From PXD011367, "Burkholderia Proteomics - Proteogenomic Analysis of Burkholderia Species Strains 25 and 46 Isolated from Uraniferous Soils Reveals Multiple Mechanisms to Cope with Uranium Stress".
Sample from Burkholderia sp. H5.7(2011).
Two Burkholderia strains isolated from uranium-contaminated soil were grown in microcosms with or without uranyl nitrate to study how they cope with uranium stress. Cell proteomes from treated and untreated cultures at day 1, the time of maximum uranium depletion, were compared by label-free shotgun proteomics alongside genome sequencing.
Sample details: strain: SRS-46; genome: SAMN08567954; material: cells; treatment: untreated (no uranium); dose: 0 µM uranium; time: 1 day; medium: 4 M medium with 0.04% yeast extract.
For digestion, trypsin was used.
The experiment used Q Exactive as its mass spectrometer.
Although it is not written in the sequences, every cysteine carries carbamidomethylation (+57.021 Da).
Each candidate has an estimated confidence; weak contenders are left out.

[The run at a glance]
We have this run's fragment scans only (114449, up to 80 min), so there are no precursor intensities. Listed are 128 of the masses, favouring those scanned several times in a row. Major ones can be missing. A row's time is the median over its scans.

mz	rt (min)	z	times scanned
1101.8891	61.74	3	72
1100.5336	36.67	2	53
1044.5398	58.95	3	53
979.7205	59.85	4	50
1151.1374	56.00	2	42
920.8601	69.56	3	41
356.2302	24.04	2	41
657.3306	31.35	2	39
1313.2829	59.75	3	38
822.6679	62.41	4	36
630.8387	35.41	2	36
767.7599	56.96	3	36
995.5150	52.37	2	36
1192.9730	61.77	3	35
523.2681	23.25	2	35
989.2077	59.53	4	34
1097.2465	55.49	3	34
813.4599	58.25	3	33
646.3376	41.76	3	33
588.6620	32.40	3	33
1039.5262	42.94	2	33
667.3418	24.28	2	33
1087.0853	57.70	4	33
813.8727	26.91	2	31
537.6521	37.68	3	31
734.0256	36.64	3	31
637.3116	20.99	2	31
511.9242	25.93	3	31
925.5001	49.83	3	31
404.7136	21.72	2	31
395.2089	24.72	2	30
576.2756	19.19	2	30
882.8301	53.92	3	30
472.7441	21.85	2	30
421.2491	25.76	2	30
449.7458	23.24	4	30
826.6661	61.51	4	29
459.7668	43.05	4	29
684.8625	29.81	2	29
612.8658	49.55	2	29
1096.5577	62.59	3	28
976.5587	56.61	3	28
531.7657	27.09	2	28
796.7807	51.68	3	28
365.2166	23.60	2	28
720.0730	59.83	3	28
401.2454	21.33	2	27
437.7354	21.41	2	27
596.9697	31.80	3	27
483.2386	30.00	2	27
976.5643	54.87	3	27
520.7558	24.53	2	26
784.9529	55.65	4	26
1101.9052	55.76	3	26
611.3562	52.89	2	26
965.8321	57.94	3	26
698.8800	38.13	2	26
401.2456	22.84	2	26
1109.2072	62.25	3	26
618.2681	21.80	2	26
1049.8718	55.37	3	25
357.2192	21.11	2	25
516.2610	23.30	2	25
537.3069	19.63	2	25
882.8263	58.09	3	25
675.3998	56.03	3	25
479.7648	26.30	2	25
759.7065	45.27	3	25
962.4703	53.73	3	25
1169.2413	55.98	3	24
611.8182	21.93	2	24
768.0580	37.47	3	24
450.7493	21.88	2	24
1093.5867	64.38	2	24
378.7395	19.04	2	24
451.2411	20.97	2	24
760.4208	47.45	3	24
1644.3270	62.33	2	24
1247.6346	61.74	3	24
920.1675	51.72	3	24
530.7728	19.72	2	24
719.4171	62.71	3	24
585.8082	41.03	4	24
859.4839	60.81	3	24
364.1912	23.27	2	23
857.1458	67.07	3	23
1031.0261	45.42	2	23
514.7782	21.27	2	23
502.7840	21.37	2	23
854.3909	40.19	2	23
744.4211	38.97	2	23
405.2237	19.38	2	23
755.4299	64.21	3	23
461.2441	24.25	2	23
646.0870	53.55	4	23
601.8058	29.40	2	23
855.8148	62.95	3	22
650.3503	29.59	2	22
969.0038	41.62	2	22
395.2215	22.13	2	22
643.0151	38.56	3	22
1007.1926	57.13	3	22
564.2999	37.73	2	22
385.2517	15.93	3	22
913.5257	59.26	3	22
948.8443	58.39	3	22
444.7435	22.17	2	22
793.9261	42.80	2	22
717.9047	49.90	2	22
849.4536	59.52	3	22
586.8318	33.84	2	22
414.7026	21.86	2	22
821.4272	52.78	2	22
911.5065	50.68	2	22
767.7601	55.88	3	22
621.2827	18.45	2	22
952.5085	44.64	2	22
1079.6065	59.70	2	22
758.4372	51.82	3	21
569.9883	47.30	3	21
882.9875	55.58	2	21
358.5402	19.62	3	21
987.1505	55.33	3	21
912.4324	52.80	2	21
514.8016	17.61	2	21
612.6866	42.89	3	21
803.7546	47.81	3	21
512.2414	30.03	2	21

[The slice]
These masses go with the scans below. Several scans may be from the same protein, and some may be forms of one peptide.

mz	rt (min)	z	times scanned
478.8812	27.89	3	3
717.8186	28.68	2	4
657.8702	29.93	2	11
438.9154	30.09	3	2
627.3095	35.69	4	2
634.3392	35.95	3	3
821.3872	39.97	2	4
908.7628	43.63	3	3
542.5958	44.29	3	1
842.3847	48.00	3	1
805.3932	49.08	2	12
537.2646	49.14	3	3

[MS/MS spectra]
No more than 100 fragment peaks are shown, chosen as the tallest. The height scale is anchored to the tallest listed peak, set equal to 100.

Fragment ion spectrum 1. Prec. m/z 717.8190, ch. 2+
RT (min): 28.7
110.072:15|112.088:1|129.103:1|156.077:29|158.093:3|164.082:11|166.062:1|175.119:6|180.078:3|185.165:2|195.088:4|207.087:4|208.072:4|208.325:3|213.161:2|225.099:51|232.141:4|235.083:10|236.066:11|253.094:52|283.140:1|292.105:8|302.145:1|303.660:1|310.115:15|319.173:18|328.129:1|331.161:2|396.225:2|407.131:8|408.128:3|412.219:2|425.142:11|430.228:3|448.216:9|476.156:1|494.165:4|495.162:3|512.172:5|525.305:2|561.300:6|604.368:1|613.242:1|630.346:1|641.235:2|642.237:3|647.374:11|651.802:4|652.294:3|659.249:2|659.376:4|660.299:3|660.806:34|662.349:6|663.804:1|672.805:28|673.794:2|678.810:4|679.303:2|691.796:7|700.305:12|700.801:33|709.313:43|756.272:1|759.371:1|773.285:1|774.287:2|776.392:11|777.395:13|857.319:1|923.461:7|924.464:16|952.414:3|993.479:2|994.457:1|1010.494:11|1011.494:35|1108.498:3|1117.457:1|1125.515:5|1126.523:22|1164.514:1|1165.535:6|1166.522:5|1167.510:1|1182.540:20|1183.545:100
Candidates, best first:
* DHGDSFNTLESGR, probability 99%
Peak assignments:
ion	m/z
y_1	175.119
y_2	232.141
y_3	319.173
y_4	448.216
y_5	561.300
y_6	662.349
y_7	776.392
y_8	923.461
y_9	1010.494
y_10	1125.515
y_11	1182.540
y_12^2	660.299
b_2	253.094
b_3	310.115
b_4	425.142
b_5	512.172
b_6	659.249
b_7	773.285
y_1-NH3	158.093
y_3-NH3	302.145
y_7-NH3	759.371
y_10-NH3	1108.498
b_2-H2O	235.083
b_3-H2O	292.105
b_4-H2O	407.131
b_5-H2O	494.165
b_6-H2O	641.235
a_2	225.099
int(HG)	195.088
H immonium	110.072
R-NH3 immonium	112.088

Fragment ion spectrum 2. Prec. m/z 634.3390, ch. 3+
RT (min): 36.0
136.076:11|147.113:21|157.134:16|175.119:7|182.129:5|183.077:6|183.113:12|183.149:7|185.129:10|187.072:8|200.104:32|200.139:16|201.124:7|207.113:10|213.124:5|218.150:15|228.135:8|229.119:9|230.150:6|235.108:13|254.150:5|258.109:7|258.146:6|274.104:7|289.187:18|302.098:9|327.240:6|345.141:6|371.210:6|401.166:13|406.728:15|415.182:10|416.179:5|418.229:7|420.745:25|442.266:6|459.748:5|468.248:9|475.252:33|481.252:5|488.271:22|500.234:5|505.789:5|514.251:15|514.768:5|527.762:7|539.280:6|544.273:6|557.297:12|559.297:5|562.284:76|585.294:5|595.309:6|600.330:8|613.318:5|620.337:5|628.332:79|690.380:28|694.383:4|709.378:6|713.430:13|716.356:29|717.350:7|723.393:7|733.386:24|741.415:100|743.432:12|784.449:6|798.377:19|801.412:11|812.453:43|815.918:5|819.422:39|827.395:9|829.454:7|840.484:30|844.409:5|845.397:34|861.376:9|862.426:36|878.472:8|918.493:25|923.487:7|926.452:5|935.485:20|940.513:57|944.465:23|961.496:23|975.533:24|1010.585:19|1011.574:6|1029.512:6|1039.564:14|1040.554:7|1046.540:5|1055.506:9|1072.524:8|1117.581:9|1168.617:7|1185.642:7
Candidates, best first:
* KVVDDAIAQVEK(carb)SGEAAK, probability 90%
Peak assignments:
ion	m/z
y_1	147.113
y_2	218.150
y_3	289.187
y_4	418.229
y_5	475.252
y_6	562.284
y_7	733.386
y_8	862.426
y_9	961.496
y_9^2	481.252
b_3	327.240
b_4	442.266
b_5	557.297
b_6	628.332
b_7	741.415
b_7^2	371.210
b_8	812.453
b_8^2	406.728
b_9	940.513
b_11	1168.617
y_2-H2O	200.139
y_2-NH3	201.124
y_6-H2O	544.273
y_7-NH3	716.356
y_8-H2O	844.409
y_8-NH3	845.397
y_9-NH3	944.465
y_10-NH3	1072.524
b_4-NH3^2	213.124
b_5-H2O	539.280
b_9-NH3	923.487
int(AI-CO)	157.134
int(AI)	185.129
int(DA)	187.072
int(AQ)	200.104
int(QV)	228.135
int(VE)	229.119
int(GEA)	258.109
int(SGE)	274.104
int(DDA)	302.098
int(SGEA)	345.141
int(VDDA)	401.166
int(DDAI)	415.182

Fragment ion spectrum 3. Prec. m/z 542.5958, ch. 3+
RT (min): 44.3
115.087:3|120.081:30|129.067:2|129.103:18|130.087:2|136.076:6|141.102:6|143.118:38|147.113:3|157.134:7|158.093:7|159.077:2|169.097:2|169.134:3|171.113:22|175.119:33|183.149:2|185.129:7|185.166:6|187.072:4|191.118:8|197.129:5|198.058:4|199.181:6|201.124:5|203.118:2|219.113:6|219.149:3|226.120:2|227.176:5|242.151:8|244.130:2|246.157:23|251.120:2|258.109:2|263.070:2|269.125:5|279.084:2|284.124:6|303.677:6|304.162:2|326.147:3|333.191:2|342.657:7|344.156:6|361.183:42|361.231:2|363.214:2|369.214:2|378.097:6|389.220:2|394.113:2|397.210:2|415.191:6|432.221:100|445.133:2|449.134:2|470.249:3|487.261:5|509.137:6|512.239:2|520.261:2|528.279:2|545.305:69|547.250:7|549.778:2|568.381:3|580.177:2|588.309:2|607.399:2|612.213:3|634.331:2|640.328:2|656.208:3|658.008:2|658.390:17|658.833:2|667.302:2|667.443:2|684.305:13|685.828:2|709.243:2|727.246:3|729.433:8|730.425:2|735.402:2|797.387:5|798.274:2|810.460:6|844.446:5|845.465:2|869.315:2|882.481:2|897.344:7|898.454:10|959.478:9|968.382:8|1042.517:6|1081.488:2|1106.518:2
Candidates, best first:
* AVAFMM(ox)DDALLAGER, probability 98%
Peak assignments:
ion	m/z
y_1	175.119
y_2	304.162
y_3	361.183
y_4	432.221
y_5	545.305
y_6	658.390
y_7	729.433
y_8	844.446
y_9	959.478
y_10	1106.518
b_2	171.113
b_3	242.151
b_4	389.220
b_5	520.261
b_6	667.302
b_8	897.344
b_9	968.382
y_1-NH3	158.093
y_3-NH3	344.156
y_4-NH3	415.191
y_5-NH3	528.279
y_10-CH4SO	1042.517
y_12-NH3^2	684.305
a_2	143.118
int(AG)	129.067
int(AL-CO)	157.134
int(DA-CO)	159.077
int(AL)	185.129
int(DA)	187.072
int(AF-CO)	191.118
int(LL-CO)	199.181
int(AF)	219.113
int(LL)	227.176
int(AGE)	258.109
int(M(ox)D)	263.070
int(MM(ox))	279.084
int(M(ox)DD)	378.097
int(MM(ox)D)	394.113
int(M(ox)DDA)	449.134
int(MM(ox)DD)	509.137
F immonium	120.081

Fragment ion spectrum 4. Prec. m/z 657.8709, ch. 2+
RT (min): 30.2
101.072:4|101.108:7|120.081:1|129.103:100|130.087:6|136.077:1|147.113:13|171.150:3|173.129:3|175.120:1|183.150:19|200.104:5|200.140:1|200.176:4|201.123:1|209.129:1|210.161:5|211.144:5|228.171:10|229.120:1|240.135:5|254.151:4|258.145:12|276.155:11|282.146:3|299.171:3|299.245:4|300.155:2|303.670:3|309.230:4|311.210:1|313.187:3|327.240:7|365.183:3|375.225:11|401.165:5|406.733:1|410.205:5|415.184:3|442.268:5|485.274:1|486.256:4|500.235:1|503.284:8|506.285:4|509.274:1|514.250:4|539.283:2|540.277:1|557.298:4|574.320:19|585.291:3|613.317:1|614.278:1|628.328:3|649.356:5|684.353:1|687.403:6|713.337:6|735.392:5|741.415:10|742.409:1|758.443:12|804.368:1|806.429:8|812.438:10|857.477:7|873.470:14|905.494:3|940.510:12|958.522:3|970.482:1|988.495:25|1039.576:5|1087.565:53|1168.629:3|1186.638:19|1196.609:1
Against scan 2, the neutral mass is about 586.27 Da lighter. Shared peaks include that scan's b_4, b_5, b_6, b_7, b_8^2, b_9, b_11 and y_1. Moved by the same mass: that scan's y_8 to 276.155 (y_2 here), y_9 to 375.225 (y_3 here).
Candidates, best first:
* KVVDDAIAQVEK, probability 99%
Peak assignments:
ion	m/z
y_1	147.113
y_2	276.155
y_3	375.225
y_4	503.284
y_5	574.320
y_6	687.403
y_7	758.443
y_8	873.470
y_9	988.495
y_10	1087.565
y_11	1186.638
b_2	228.171
b_3	327.240
b_4	442.268
b_5	557.298
b_6	628.328
b_7	741.415
b_8^2	406.733
b_9	940.510
b_10	1039.576
b_11	1168.629
y_1-H2O	129.103
y_1-NH3	130.087
y_2-H2O	258.145
y_4-H2O	485.274
y_4-NH3	486.256
y_9-H2O	970.482
b_2-H2O	210.161
b_2-NH3	211.144
b_3-H2O	309.230
b_5-H2O	539.283
a_1	101.108
a_2	200.176
a_3	299.245
precursor-NH3^2	649.356
int(AQ)	200.104
int(VE-CO)	201.123
int(VE)	229.120
int(AQV)	299.171
int(DAI)	300.155
int(IAQ)	313.187
int(VDDA)	401.165
int(DDAI)	415.184
Q immonium	101.072

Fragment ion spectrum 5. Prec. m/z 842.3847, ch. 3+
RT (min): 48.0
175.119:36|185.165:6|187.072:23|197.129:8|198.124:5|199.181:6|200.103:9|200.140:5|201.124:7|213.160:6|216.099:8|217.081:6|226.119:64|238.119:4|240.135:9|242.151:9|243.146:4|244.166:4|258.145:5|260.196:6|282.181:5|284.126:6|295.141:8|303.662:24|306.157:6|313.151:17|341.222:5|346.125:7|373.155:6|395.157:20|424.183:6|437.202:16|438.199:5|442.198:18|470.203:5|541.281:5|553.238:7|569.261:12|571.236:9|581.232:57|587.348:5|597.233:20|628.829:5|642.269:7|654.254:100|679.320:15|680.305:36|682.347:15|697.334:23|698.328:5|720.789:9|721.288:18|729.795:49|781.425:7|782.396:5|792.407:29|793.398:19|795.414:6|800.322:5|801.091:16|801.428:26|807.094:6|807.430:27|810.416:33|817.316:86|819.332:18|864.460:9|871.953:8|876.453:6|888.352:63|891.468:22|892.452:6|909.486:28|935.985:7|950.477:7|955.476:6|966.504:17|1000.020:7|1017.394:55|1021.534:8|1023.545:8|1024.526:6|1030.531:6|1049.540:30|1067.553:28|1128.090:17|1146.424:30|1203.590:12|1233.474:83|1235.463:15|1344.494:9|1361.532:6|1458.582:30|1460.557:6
Candidates, best first:
* QPGEWVIVGTPQSEEAYGCMMR, probability 99%
Peak assignments:
ion	m/z
y_1	175.119
y_2	306.157
y_3	437.202
y_4	597.233
y_5	654.254
y_6	817.316
y_7	888.352
y_8	1017.394
y_10	1233.474
y_11	1361.532
y_12	1458.582
y_12^2	729.795
b_2	226.119
b_6	697.334
b_7	810.416
b_8	909.486
b_9	966.504
b_10	1067.553
y_11-NH3	1344.494
y_12-H2O^2	720.789
y_12-NH3^2	721.288
y_14-NH3^2	800.322
b_4-NH3	395.157
b_5-NH3	581.232
b_6-H2O	679.320
b_6-NH3	680.305
b_7-H2O	792.407
b_8-H2O	891.468
b_8-NH3	892.452
b_10-H2O	1049.540
a_2	198.124
int(VI-CO)	185.165
int(GE)	187.072
int(VI)	213.160
int(QS)	216.099
int(SE)	217.081
int(VGT-H2O)	240.135
int(VGT)	258.145
int(PGE)	284.126
int(PQS-H2O)	295.141
int(PQS)	313.151
int(SEE)	346.125
int(PGEW)	470.203
int(PQSEE)	571.236

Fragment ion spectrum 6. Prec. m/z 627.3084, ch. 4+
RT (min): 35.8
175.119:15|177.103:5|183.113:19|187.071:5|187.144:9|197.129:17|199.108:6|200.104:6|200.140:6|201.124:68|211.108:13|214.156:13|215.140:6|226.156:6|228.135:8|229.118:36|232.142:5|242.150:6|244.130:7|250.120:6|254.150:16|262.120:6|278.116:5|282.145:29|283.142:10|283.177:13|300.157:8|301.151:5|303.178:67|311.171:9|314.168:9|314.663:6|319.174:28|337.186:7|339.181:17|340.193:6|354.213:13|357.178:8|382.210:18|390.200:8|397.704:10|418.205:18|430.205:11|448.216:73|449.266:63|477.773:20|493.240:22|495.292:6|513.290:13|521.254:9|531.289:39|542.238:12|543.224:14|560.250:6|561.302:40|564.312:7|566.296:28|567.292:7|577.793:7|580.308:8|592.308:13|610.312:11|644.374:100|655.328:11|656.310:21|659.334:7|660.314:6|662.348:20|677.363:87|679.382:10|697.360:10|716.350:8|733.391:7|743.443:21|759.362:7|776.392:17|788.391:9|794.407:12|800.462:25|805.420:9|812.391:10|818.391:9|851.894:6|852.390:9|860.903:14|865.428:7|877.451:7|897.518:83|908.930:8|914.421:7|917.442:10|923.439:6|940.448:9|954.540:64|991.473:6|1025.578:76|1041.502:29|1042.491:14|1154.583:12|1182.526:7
Against scan 1, this peptide measures about 1071.58 Da heavier. Recurring here: scan 1's y_1, y_2, y_3, y_4, y_5, y_6 and y_7.
Candidates, best first:
* QLGM(ox)NIISAKDHGDSFNTLESGR, probability 99%
Peak assignments:
ion	m/z
y_1	175.119
y_2	232.142
y_3	319.174
y_4	448.216
y_5	561.302
y_6	662.348
y_7	776.392
y_16^2	860.903
y_17^2	917.442
b_2	242.150
b_5	560.250
y_4-H2O	430.205
y_7-NH3	759.362
y_16-H2O^2	851.894
y_16-NH3^2	852.390
y_17-NH3^2	908.930
b_3-NH3	282.145
b_4-CH4SO	382.210
b_5-H2O	542.238
b_5-NH3	543.224
b_6-H2O	655.328
b_6-NH3	656.310
b_17-NH3^2	914.421
a_2	214.156

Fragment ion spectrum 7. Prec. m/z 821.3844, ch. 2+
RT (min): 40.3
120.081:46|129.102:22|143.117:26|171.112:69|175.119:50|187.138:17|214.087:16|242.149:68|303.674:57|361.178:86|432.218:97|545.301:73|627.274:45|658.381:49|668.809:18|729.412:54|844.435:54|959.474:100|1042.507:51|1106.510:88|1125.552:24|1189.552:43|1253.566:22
Against scan 3, this peptide measures about 15.99 Da heavier. Shared peaks include scan 3's b_3, y_1, y_3, y_4, y_5, y_6, y_9 and y_10.
Candidates, best first:
* AVAFM(ox)M(ox)DDALLAGER, probability 99%
Peak assignments:
ion	m/z
y_1	175.119
y_3	361.178
y_4	432.218
y_5	545.301
y_6	658.381
y_9	959.474
y_10	1106.510
y_11^2	627.274
b_2	171.112
b_3	242.149
y_10-CH4SO	1042.507
y_11-CH4SO	1189.552
a_2	143.117
F immonium	120.081

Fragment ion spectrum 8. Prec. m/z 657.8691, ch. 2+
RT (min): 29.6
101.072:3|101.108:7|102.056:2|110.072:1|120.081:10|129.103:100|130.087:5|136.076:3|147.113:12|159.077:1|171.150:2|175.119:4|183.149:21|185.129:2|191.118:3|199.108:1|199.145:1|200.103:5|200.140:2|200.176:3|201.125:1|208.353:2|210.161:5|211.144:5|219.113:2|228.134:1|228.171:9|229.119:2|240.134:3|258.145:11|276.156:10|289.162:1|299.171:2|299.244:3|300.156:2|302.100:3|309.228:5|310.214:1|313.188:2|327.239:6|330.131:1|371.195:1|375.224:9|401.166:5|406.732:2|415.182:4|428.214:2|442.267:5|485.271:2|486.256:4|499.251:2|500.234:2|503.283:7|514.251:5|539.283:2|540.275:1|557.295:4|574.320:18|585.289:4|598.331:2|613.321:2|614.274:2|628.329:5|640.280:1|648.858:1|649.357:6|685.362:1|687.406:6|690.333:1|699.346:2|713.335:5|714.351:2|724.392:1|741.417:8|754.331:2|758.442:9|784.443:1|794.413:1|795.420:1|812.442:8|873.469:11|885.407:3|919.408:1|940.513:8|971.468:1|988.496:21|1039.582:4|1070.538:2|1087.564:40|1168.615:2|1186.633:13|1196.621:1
Same precursor as scan 4. The peaks in common include scan 4's y_4, y_5, y_6, y_7, y_8, y_9, y_10 and y_11.
Candidates, best first:
* KVVDDAIAQVEK, probability 99%
Peak assignments:
ion	m/z
y_1	147.113
y_2	276.156
y_3	375.224
y_4	503.283
y_5	574.320
y_6	687.406
y_7	758.442
y_8	873.469
y_9	988.496
y_10	1087.564
y_11	1186.633
b_2	228.171
b_3	327.239
b_4	442.267
b_5	557.295
b_6	628.329
b_7	741.417
b_8^2	406.732
b_9	940.513
b_10	1039.582
b_11	1168.615
y_1-H2O	129.103
y_1-NH3	130.087
y_2-H2O	258.145
y_4-H2O	485.271
y_4-NH3	486.256
y_9-NH3	971.468
y_10-NH3	1070.538
b_2-H2O	210.161
b_2-NH3	211.144
b_3-H2O	309.228
b_3-NH3	310.214
b_5-H2O	539.283
b_7-NH3	724.392
b_8-NH3	795.420
a_1	101.108
a_2	200.176
a_3	299.244
precursor-H2O^2	648.858
precursor-NH3^2	649.357
int(VV-CO)	171.150
int(AI)	185.129
int(VV)	199.145
int(AQ)	200.103
int(QV-CO)	200.140
int(VE-CO)	201.125
int(QV)	228.134
int(VE)	229.119
int(AQV)	299.171
int(DAI)	300.156
int(DDA)	302.100
int(IAQ)	313.188
int(VDD)	330.131
int(DAIA)	371.195
int(VDDA)	401.166
int(DDAI)	415.182
int(AQVE)	428.214
Q immonium	101.072
E immonium	102.056

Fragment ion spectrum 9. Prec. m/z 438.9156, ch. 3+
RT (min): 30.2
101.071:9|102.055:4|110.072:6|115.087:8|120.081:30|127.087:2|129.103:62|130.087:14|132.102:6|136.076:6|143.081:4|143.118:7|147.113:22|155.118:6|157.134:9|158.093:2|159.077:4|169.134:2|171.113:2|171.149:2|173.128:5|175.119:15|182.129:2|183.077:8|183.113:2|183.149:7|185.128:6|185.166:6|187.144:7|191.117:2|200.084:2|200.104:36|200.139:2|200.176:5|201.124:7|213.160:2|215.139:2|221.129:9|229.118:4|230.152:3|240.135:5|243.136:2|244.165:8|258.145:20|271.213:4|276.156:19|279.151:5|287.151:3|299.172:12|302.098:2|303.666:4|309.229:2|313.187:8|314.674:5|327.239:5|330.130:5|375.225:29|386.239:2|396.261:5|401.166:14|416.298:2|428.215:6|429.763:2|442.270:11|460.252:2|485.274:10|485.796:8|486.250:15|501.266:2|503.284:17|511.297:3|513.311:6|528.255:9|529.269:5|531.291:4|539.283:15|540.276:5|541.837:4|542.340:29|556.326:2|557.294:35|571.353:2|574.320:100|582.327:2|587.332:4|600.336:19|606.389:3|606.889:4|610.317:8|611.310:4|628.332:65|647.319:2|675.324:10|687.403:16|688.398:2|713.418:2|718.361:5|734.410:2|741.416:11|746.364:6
The same neutral mass as scan 8, in a different charge state. Shared peaks include scan 8's b_6, b_7, y_1, y_2, y_3, y_4, y_5 and y_6.
Candidates, best first:
* KVVDDAIAQVEK, probability 99%
Peak assignments:
ion	m/z
y_1	147.113
y_2	276.156
y_3	375.225
y_4	503.284
y_5	574.320
y_6	687.403
b_3	327.239
b_4	442.270
b_5	557.294
b_5^2	279.151
b_6	628.332
b_7	741.416
y_1-H2O	129.103
y_1-NH3	130.087
y_2-H2O	258.145
y_4-H2O	485.274
b_3-H2O	309.229
b_3-H2O^2	155.118
b_5-H2O	539.283
b_6-H2O	610.317
b_6-NH3	611.310
a_2	200.176
a_6	600.336
a_7	713.418
int(AI-CO)	157.134
int(AI)	185.128
int(AQ)	200.104
int(VE-CO)	201.124
int(VE)	229.118
int(AQV)	299.172
int(DDA)	302.098
int(IAQ)	313.187
int(VDD)	330.130
int(VDDA)	401.166
int(AQVE)	428.215
Q immonium	101.071
E immonium	102.055

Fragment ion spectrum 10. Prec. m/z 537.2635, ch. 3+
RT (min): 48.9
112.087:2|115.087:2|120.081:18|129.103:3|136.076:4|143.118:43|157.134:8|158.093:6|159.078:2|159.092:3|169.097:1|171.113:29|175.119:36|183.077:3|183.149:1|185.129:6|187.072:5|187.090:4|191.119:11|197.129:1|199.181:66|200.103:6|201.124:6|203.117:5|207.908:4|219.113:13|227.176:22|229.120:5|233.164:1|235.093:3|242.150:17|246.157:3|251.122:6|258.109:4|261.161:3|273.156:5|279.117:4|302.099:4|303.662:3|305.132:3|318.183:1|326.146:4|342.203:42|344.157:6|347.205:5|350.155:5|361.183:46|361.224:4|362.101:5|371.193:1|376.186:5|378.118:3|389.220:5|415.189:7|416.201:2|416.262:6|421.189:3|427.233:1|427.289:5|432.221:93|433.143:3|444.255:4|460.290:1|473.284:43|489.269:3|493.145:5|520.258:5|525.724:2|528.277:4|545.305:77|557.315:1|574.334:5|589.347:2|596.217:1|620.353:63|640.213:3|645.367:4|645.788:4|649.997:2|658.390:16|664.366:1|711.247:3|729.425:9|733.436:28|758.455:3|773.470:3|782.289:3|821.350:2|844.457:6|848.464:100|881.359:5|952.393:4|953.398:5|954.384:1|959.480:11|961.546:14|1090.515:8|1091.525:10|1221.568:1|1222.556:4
Compared with scan 3, the neutral mass is about 16.00 Da lighter. Shared peaks include that scan's y_1, y_3, y_4, y_5, y_6, y_7, y_8 and y_9. Moved by the same mass: scan 3's b_8 to 881.359, b_9 to 952.393, y_10 to 1090.515.
Candidates, best first:
* AVAFMMDDALLAGER, probability 99%
Peak assignments:
ion	m/z
y_1	175.119
y_3	361.183
y_4	432.221
y_5	545.305
y_5^2	273.156
y_6	658.390
y_7	729.425
y_8	844.457
y_9	959.480
y_10	1090.515
y_11	1221.568
b_2	171.113
b_3	242.150
b_4	389.220
b_5	520.258
b_8	881.359
b_9	952.393
y_1-NH3	158.093
y_3-NH3	344.157
y_4-NH3	415.189
y_5-NH3	528.277
a_2	143.118
a_4	361.224
int(AL-CO)	157.134
int(DA-CO)	159.078
int(AL)	185.129
int(DA)	187.072
int(AF-CO)	191.119
int(LL-CO)	199.181
int(AF)	219.113
int(LL)	227.176
int(FM-CO)	251.122
int(AGE)	258.109
int(FM)	279.117
int(DDA)	302.099
int(VAF)	318.183
int(AFM)	350.155
int(MDD)	362.101
int(LAGE)	371.193
int(MMD)	378.118
int(MMDD)	493.145
R-NH3 immonium	112.087
F immonium	120.081
y_10 iso1	1091.525

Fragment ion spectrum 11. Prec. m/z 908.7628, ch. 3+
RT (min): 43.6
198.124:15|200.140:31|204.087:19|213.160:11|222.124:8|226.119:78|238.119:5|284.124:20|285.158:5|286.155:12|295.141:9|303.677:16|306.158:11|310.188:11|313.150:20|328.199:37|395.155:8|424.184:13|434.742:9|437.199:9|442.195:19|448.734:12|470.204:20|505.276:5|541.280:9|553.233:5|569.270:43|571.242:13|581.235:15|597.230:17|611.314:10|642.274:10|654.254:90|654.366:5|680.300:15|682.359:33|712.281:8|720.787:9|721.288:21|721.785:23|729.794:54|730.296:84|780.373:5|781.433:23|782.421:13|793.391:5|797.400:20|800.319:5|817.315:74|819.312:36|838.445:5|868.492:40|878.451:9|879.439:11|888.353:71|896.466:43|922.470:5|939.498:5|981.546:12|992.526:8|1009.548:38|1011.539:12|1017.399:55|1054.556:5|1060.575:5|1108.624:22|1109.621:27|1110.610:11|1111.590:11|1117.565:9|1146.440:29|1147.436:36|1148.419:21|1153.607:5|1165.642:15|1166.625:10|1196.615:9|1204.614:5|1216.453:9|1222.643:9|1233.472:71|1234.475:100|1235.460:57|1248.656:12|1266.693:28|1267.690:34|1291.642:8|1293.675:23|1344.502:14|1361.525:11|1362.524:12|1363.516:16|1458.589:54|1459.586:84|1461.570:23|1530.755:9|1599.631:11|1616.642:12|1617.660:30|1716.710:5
Against scan 5, this peptide measures about 199.13 Da heavier. Shared peaks include scan 5's y_5, y_6, y_7, y_8, y_10, y_11, y_12 and y_12^2. Moved by the same mass: scan 5's b_6 to 896.466 (b_8 here), b_7 to 1009.548 (b_9 here), b_8 to 1108.624 (b_10 here), b_9 to 1165.642 (b_11 here), b_10 to 1266.693 (b_12 here).
Candidates, best first:
* AKQPGEWVIVGTPQSEEAYGCMMR, probability 99%
Peak assignments:
ion	m/z
y_2	306.158
y_3	437.199
y_4	597.230
y_5	654.254
y_6	817.315
y_7	888.353
y_8	1017.399
y_9	1146.440
y_10	1233.472
y_11	1361.525
y_12	1458.589
y_12^2	729.794
y_14	1616.642
b_2	200.140
b_3	328.199
b_6	611.314
b_7	797.400
b_8	896.466
b_8^2	448.734
b_9	1009.548
b_9^2	505.276
b_10	1108.624
b_11	1165.642
b_12	1266.693
y_10-NH3	1216.453
y_11-NH3	1344.502
y_12-H2O^2	720.787
y_12-NH3^2	721.288
y_14-NH3	1599.631
y_14-NH3^2	800.319
b_3-H2O	310.188
b_7-NH3	780.373
b_8-H2O	878.451
b_8-NH3	879.439
b_9-NH3	992.526
b_12-H2O	1248.656
a_9	981.546
int(QP-CO)	198.124
int(VI)	213.160
int(QP)	226.119
int(PGE)	284.124
int(WV)	286.155
int(PQS-H2O)	295.141
int(PQS)	313.150
int(PQSE)	442.195
int(PGEW)	470.204
int(PGEWV)	569.270
int(PQSEEA)	642.274
int(PGEWVI)	682.359
y_12-NH3^2 iso1	721.785
y_12^2 iso1	730.296
b_10 iso1	1109.621
y_9 iso1	1147.436
y_10 iso1	1234.475
b_12 iso1	1267.690
y_11 iso1	1362.524
y_11 iso2	1363.516
y_12 iso1	1459.586

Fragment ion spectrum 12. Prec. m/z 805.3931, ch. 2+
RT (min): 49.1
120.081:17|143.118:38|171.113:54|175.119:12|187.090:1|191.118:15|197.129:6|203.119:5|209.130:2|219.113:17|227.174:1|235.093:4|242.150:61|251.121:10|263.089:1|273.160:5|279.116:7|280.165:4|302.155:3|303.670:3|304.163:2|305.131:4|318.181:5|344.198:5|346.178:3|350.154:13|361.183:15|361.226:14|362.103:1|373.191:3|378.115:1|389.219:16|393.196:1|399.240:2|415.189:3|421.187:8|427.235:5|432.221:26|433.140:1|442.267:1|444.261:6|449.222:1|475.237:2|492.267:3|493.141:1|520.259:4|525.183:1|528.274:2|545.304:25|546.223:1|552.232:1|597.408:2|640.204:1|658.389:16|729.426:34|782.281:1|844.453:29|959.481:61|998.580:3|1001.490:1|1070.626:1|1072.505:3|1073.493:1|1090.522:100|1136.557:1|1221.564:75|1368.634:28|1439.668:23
Same neutral mass as scan 10, at another charge and at about the same time. The peaks in common include scan 10's y_4, y_5, y_6, y_7, y_8, y_9, y_10 and y_11.
Candidates, best first:
* AVAFMMDDALLAGER, probability 99%
Peak assignments:
ion	m/z
y_1	175.119
y_2	304.163
y_3	361.183
y_4	432.221
y_5	545.304
y_6	658.389
y_7	729.426
y_8	844.453
y_9	959.481
y_10	1090.522
y_11	1221.564
y_12	1368.634
y_13	1439.668
b_2	171.113
b_3	242.150
b_4	389.219
b_5	520.259
y_5-NH3	528.274
y_10-H2O	1072.505
y_10-NH3	1073.493
a_2	143.118
a_4	361.226
a_5	492.267
int(AF-CO)	191.118
int(AF)	219.113
int(LL)	227.174
int(MM-CO)	235.093
int(FM-CO)	251.121
int(MM)	263.089
int(FM)	279.116
int(VAF)	318.181
int(AFM)	350.154
int(MDD)	362.103
int(MMD)	378.115
int(MDDA)	433.140
int(VAFM)	449.222
int(MMDD)	493.141
int(FMMD)	525.183
F immonium	120.081

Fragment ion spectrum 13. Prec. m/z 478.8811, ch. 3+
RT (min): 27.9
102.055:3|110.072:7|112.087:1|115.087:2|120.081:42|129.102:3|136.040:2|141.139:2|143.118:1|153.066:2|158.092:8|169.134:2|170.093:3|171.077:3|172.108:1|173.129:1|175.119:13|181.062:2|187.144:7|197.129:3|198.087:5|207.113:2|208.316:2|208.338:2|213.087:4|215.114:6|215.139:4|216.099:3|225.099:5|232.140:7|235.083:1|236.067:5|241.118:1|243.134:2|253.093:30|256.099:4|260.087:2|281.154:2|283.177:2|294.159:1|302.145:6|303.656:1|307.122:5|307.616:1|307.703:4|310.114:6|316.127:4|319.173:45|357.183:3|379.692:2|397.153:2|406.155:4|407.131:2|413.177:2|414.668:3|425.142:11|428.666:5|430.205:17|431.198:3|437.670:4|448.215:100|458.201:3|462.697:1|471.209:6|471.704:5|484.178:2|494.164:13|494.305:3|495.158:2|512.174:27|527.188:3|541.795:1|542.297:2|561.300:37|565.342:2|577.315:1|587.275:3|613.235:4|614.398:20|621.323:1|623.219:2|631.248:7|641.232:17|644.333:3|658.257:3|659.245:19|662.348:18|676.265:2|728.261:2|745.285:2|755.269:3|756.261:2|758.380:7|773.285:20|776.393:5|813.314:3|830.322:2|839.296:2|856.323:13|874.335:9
Same neutral mass as scan 1, in a different charge state. Recurring here: scan 1's b_7, y_1, y_2, y_3, y_4, y_5, y_6 and y_7.
Candidates, best first:
* DHGDSFNTLESGR, probability 99%
Peak assignments:
ion	m/z
y_1	175.119
y_2	232.140
y_3	319.173
y_4	448.215
y_5	561.300
y_5^2	281.154
y_6	662.348
y_7	776.393
b_2	253.093
b_3	310.114
b_4	425.142
b_5	512.174
b_6	659.245
b_7	773.285
b_8	874.335
b_8^2	437.670
y_1-NH3	158.092
y_2-NH3	215.114
y_3-NH3	302.145
y_4-H2O	430.205
y_4-NH3^2	216.099
y_6-H2O	644.333
y_7-H2O	758.380
y_7-H2O^2	379.692
b_2-H2O	235.083
b_4-H2O	407.131
b_5-H2O	494.164
b_6-H2O	641.232
b_7-H2O	755.269
b_7-NH3	756.261
b_8-H2O	856.323
b_8-H2O^2	428.666
a_2	225.099
a_5	484.178
a_6	631.248
int(TL-CO)	187.144
int(TL-H2O)	197.129
int(TL)	215.139
int(LE)	243.134
int(GDS)	260.087
E immonium	102.055
H immonium	110.072
R-NH3 immonium	112.087
F immonium	120.081

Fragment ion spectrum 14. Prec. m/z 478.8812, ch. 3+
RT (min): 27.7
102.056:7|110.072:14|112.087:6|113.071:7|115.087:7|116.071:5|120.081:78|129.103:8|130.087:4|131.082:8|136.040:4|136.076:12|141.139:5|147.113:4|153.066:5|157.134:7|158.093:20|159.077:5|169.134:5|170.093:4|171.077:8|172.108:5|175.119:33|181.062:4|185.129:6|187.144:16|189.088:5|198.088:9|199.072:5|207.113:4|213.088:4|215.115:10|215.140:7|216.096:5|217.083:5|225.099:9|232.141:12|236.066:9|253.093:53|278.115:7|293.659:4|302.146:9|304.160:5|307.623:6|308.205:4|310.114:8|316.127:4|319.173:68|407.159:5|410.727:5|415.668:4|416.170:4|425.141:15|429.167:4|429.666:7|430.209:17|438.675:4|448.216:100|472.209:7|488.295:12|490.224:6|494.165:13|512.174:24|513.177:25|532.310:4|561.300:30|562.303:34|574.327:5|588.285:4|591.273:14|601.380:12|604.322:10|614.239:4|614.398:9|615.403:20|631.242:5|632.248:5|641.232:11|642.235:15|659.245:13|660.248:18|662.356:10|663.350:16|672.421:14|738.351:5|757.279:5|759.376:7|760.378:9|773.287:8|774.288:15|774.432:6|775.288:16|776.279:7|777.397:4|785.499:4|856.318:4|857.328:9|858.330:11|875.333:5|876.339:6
Same precursor as scan 13 and at about the same time. The peaks in common include scan 13's b_5, b_6, b_7, y_1, y_2, y_3, y_4 and y_5.
Candidates, best first:
* DHGDSFNTLESGR, probability 99%
Peak assignments:
ion	m/z
y_1	175.119
y_2	232.141
y_3	319.173
y_4	448.216
y_5	561.300
b_2	253.093
b_3	310.114
b_4	425.141
b_5	512.174
b_6	659.245
b_7	773.287
y_1-NH3	158.093
y_2-NH3	215.115
y_3-NH3	302.146
y_4-H2O	430.209
y_4-NH3^2	216.096
b_5-H2O	494.165
b_6-H2O	641.232
b_8-H2O	856.318
a_2	225.099
int(TL-CO)	187.144
int(ES-CO)	189.088
int(ES-H2O)	199.072
int(TL)	215.140
int(ES)	217.083
int(GDSF)	407.159
E immonium	102.056
H immonium	110.072
R-NH3 immonium	112.087
F immonium	120.081
Probably mixed in: GTSEYNLALGQKR, 3+, precursor 479.59. Ions: b_2 159.077, y_4 488.295, y_5 601.380, y_6 672.421, y_7 785.499

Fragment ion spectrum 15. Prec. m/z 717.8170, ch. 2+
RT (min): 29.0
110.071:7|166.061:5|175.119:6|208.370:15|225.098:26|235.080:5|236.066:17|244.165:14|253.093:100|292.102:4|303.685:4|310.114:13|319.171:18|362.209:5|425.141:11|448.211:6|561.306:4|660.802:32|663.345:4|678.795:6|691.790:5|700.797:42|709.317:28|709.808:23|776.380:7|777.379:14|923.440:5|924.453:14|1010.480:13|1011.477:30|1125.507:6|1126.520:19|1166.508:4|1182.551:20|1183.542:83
Same neutral mass as scan 13, in a different charge state. The peaks in common include that scan's b_2, b_3, b_4, y_1, y_3, y_4, y_5 and y_7.
Candidates, best first:
* DHGDSFNTLESGR, probability 99%
Peak assignments:
ion	m/z
y_1	175.119
y_3	319.171
y_4	448.211
y_5	561.306
y_7	776.380
y_9	1010.480
y_10	1125.507
y_11	1182.551
b_2	253.093
b_3	310.114
b_4	425.141
b_2-H2O	235.080
b_3-H2O	292.102
a_2	225.098
H immonium	110.071

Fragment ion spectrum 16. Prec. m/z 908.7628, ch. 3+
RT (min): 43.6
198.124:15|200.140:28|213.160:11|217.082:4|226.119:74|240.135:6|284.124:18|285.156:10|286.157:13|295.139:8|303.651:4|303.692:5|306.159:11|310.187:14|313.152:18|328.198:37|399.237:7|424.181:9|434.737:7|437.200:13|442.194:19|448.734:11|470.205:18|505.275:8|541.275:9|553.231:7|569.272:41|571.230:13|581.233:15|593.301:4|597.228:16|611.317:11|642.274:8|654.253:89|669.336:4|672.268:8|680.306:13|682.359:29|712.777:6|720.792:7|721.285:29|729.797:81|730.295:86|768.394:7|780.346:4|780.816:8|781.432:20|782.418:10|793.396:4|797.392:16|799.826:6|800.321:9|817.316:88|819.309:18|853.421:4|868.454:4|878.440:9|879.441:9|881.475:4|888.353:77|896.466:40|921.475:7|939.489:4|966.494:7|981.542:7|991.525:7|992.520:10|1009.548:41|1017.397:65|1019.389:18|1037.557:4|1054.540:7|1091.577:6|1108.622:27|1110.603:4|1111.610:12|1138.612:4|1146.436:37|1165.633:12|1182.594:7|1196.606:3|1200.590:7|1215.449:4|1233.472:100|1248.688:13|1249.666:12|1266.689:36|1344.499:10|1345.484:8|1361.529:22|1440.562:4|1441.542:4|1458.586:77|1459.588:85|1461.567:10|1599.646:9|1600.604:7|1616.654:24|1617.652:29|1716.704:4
The same precursor as scan 11 and at about the same time. The peaks in common include scan 11's y_7, y_8, y_9, y_10, y_11, y_12, y_12^2 and y_14.
Candidates, best first:
* AKQPGEWVIVGTPQSEEAYGCMMR, probability 99%
Peak assignments:
ion	m/z
y_2	306.159
y_3	437.200
y_4	597.228
y_5	654.253
y_6	817.316
y_7	888.353
y_8	1017.397
y_9	1146.436
y_10	1233.472
y_11	1361.529
y_12	1458.586
y_12^2	729.797
y_14	1616.654
b_2	200.140
b_3	328.198
b_6	611.317
b_7	797.392
b_8	896.466
b_8^2	448.734
b_9	1009.548
b_9^2	505.275
b_10	1108.622
b_11	1165.633
b_12	1266.689
y_10-H2O	1215.449
y_11-NH3	1344.499
y_11-H2O^2	672.268
y_12-H2O	1440.562
y_12-NH3	1441.542
y_12-H2O^2	720.792
y_12-NH3^2	721.285
y_14-H2O^2	799.826
y_14-NH3^2	800.321
b_3-H2O	310.187
b_6-H2O	593.301
b_8-NH3	879.441
b_9-H2O	991.525
b_9-NH3	992.520
b_10-NH3	1091.577
b_12-H2O	1248.688
b_12-NH3	1249.666
int(QP-CO)	198.124
int(VI)	213.160
int(SE)	217.082
int(QP)	226.119
int(PGE)	284.124
int(WV)	286.157
int(PQS-H2O)	295.139
int(PQS)	313.152
int(WVI)	399.237
int(PQSE)	442.194
int(PGEW)	470.205
int(PGEWV)	569.272
int(PQSEEA)	642.274
int(PGEWVI)	682.359
y_12^2 iso1	730.295
y_12 iso1	1459.588
y_14 iso1	1617.652

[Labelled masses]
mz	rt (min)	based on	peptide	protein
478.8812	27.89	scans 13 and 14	DHGDSFNTLESGR	ABC transporter (A0A103QP50)
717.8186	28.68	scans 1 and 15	DHGDSFNTLESGR	ABC transporter (A0A103QP50)
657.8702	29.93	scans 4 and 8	KVVDDAIAQVEK	ABC transporter (A0A103QP50)
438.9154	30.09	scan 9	KVVDDAIAQVEK	ABC transporter (A0A103QP50)
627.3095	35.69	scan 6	QLGM(ox)NIISAKDHGDSFNTLESGR	ABC transporter (A0A103QP50)
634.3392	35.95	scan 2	KVVDDAIAQVEK(carb)SGEAAK	ABC transporter (A0A103QP50)
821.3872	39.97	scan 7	AVAFM(ox)M(ox)DDALLAGER	ABC transporter (A0A103QP50)
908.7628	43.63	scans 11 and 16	AKQPGEWVIVGTPQSEEAYGCMMR	ABC transporter (A0A103QP50)
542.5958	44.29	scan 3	AVAFMM(ox)DDALLAGER	ABC transporter (A0A103QP50)
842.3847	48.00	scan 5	QPGEWVIVGTPQSEEAYGCMMR	ABC transporter (A0A103QP50)
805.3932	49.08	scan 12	AVAFMMDDALLAGER	ABC transporter (A0A103QP50)
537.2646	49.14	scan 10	AVAFMMDDALLAGER	ABC transporter (A0A103QP50)

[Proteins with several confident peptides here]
- Scans 1, 2, 3, 4, 5, 6, 7, 8, 9, 10, 11, 12, 13, 14, 15 and 16: 7 peptides of ABC transporter (WJ33_09160, A0A103QP50, Burkholderia ubonensis). These scans cover residues 171-208, 211-234 and 242-259 of its 297 residues.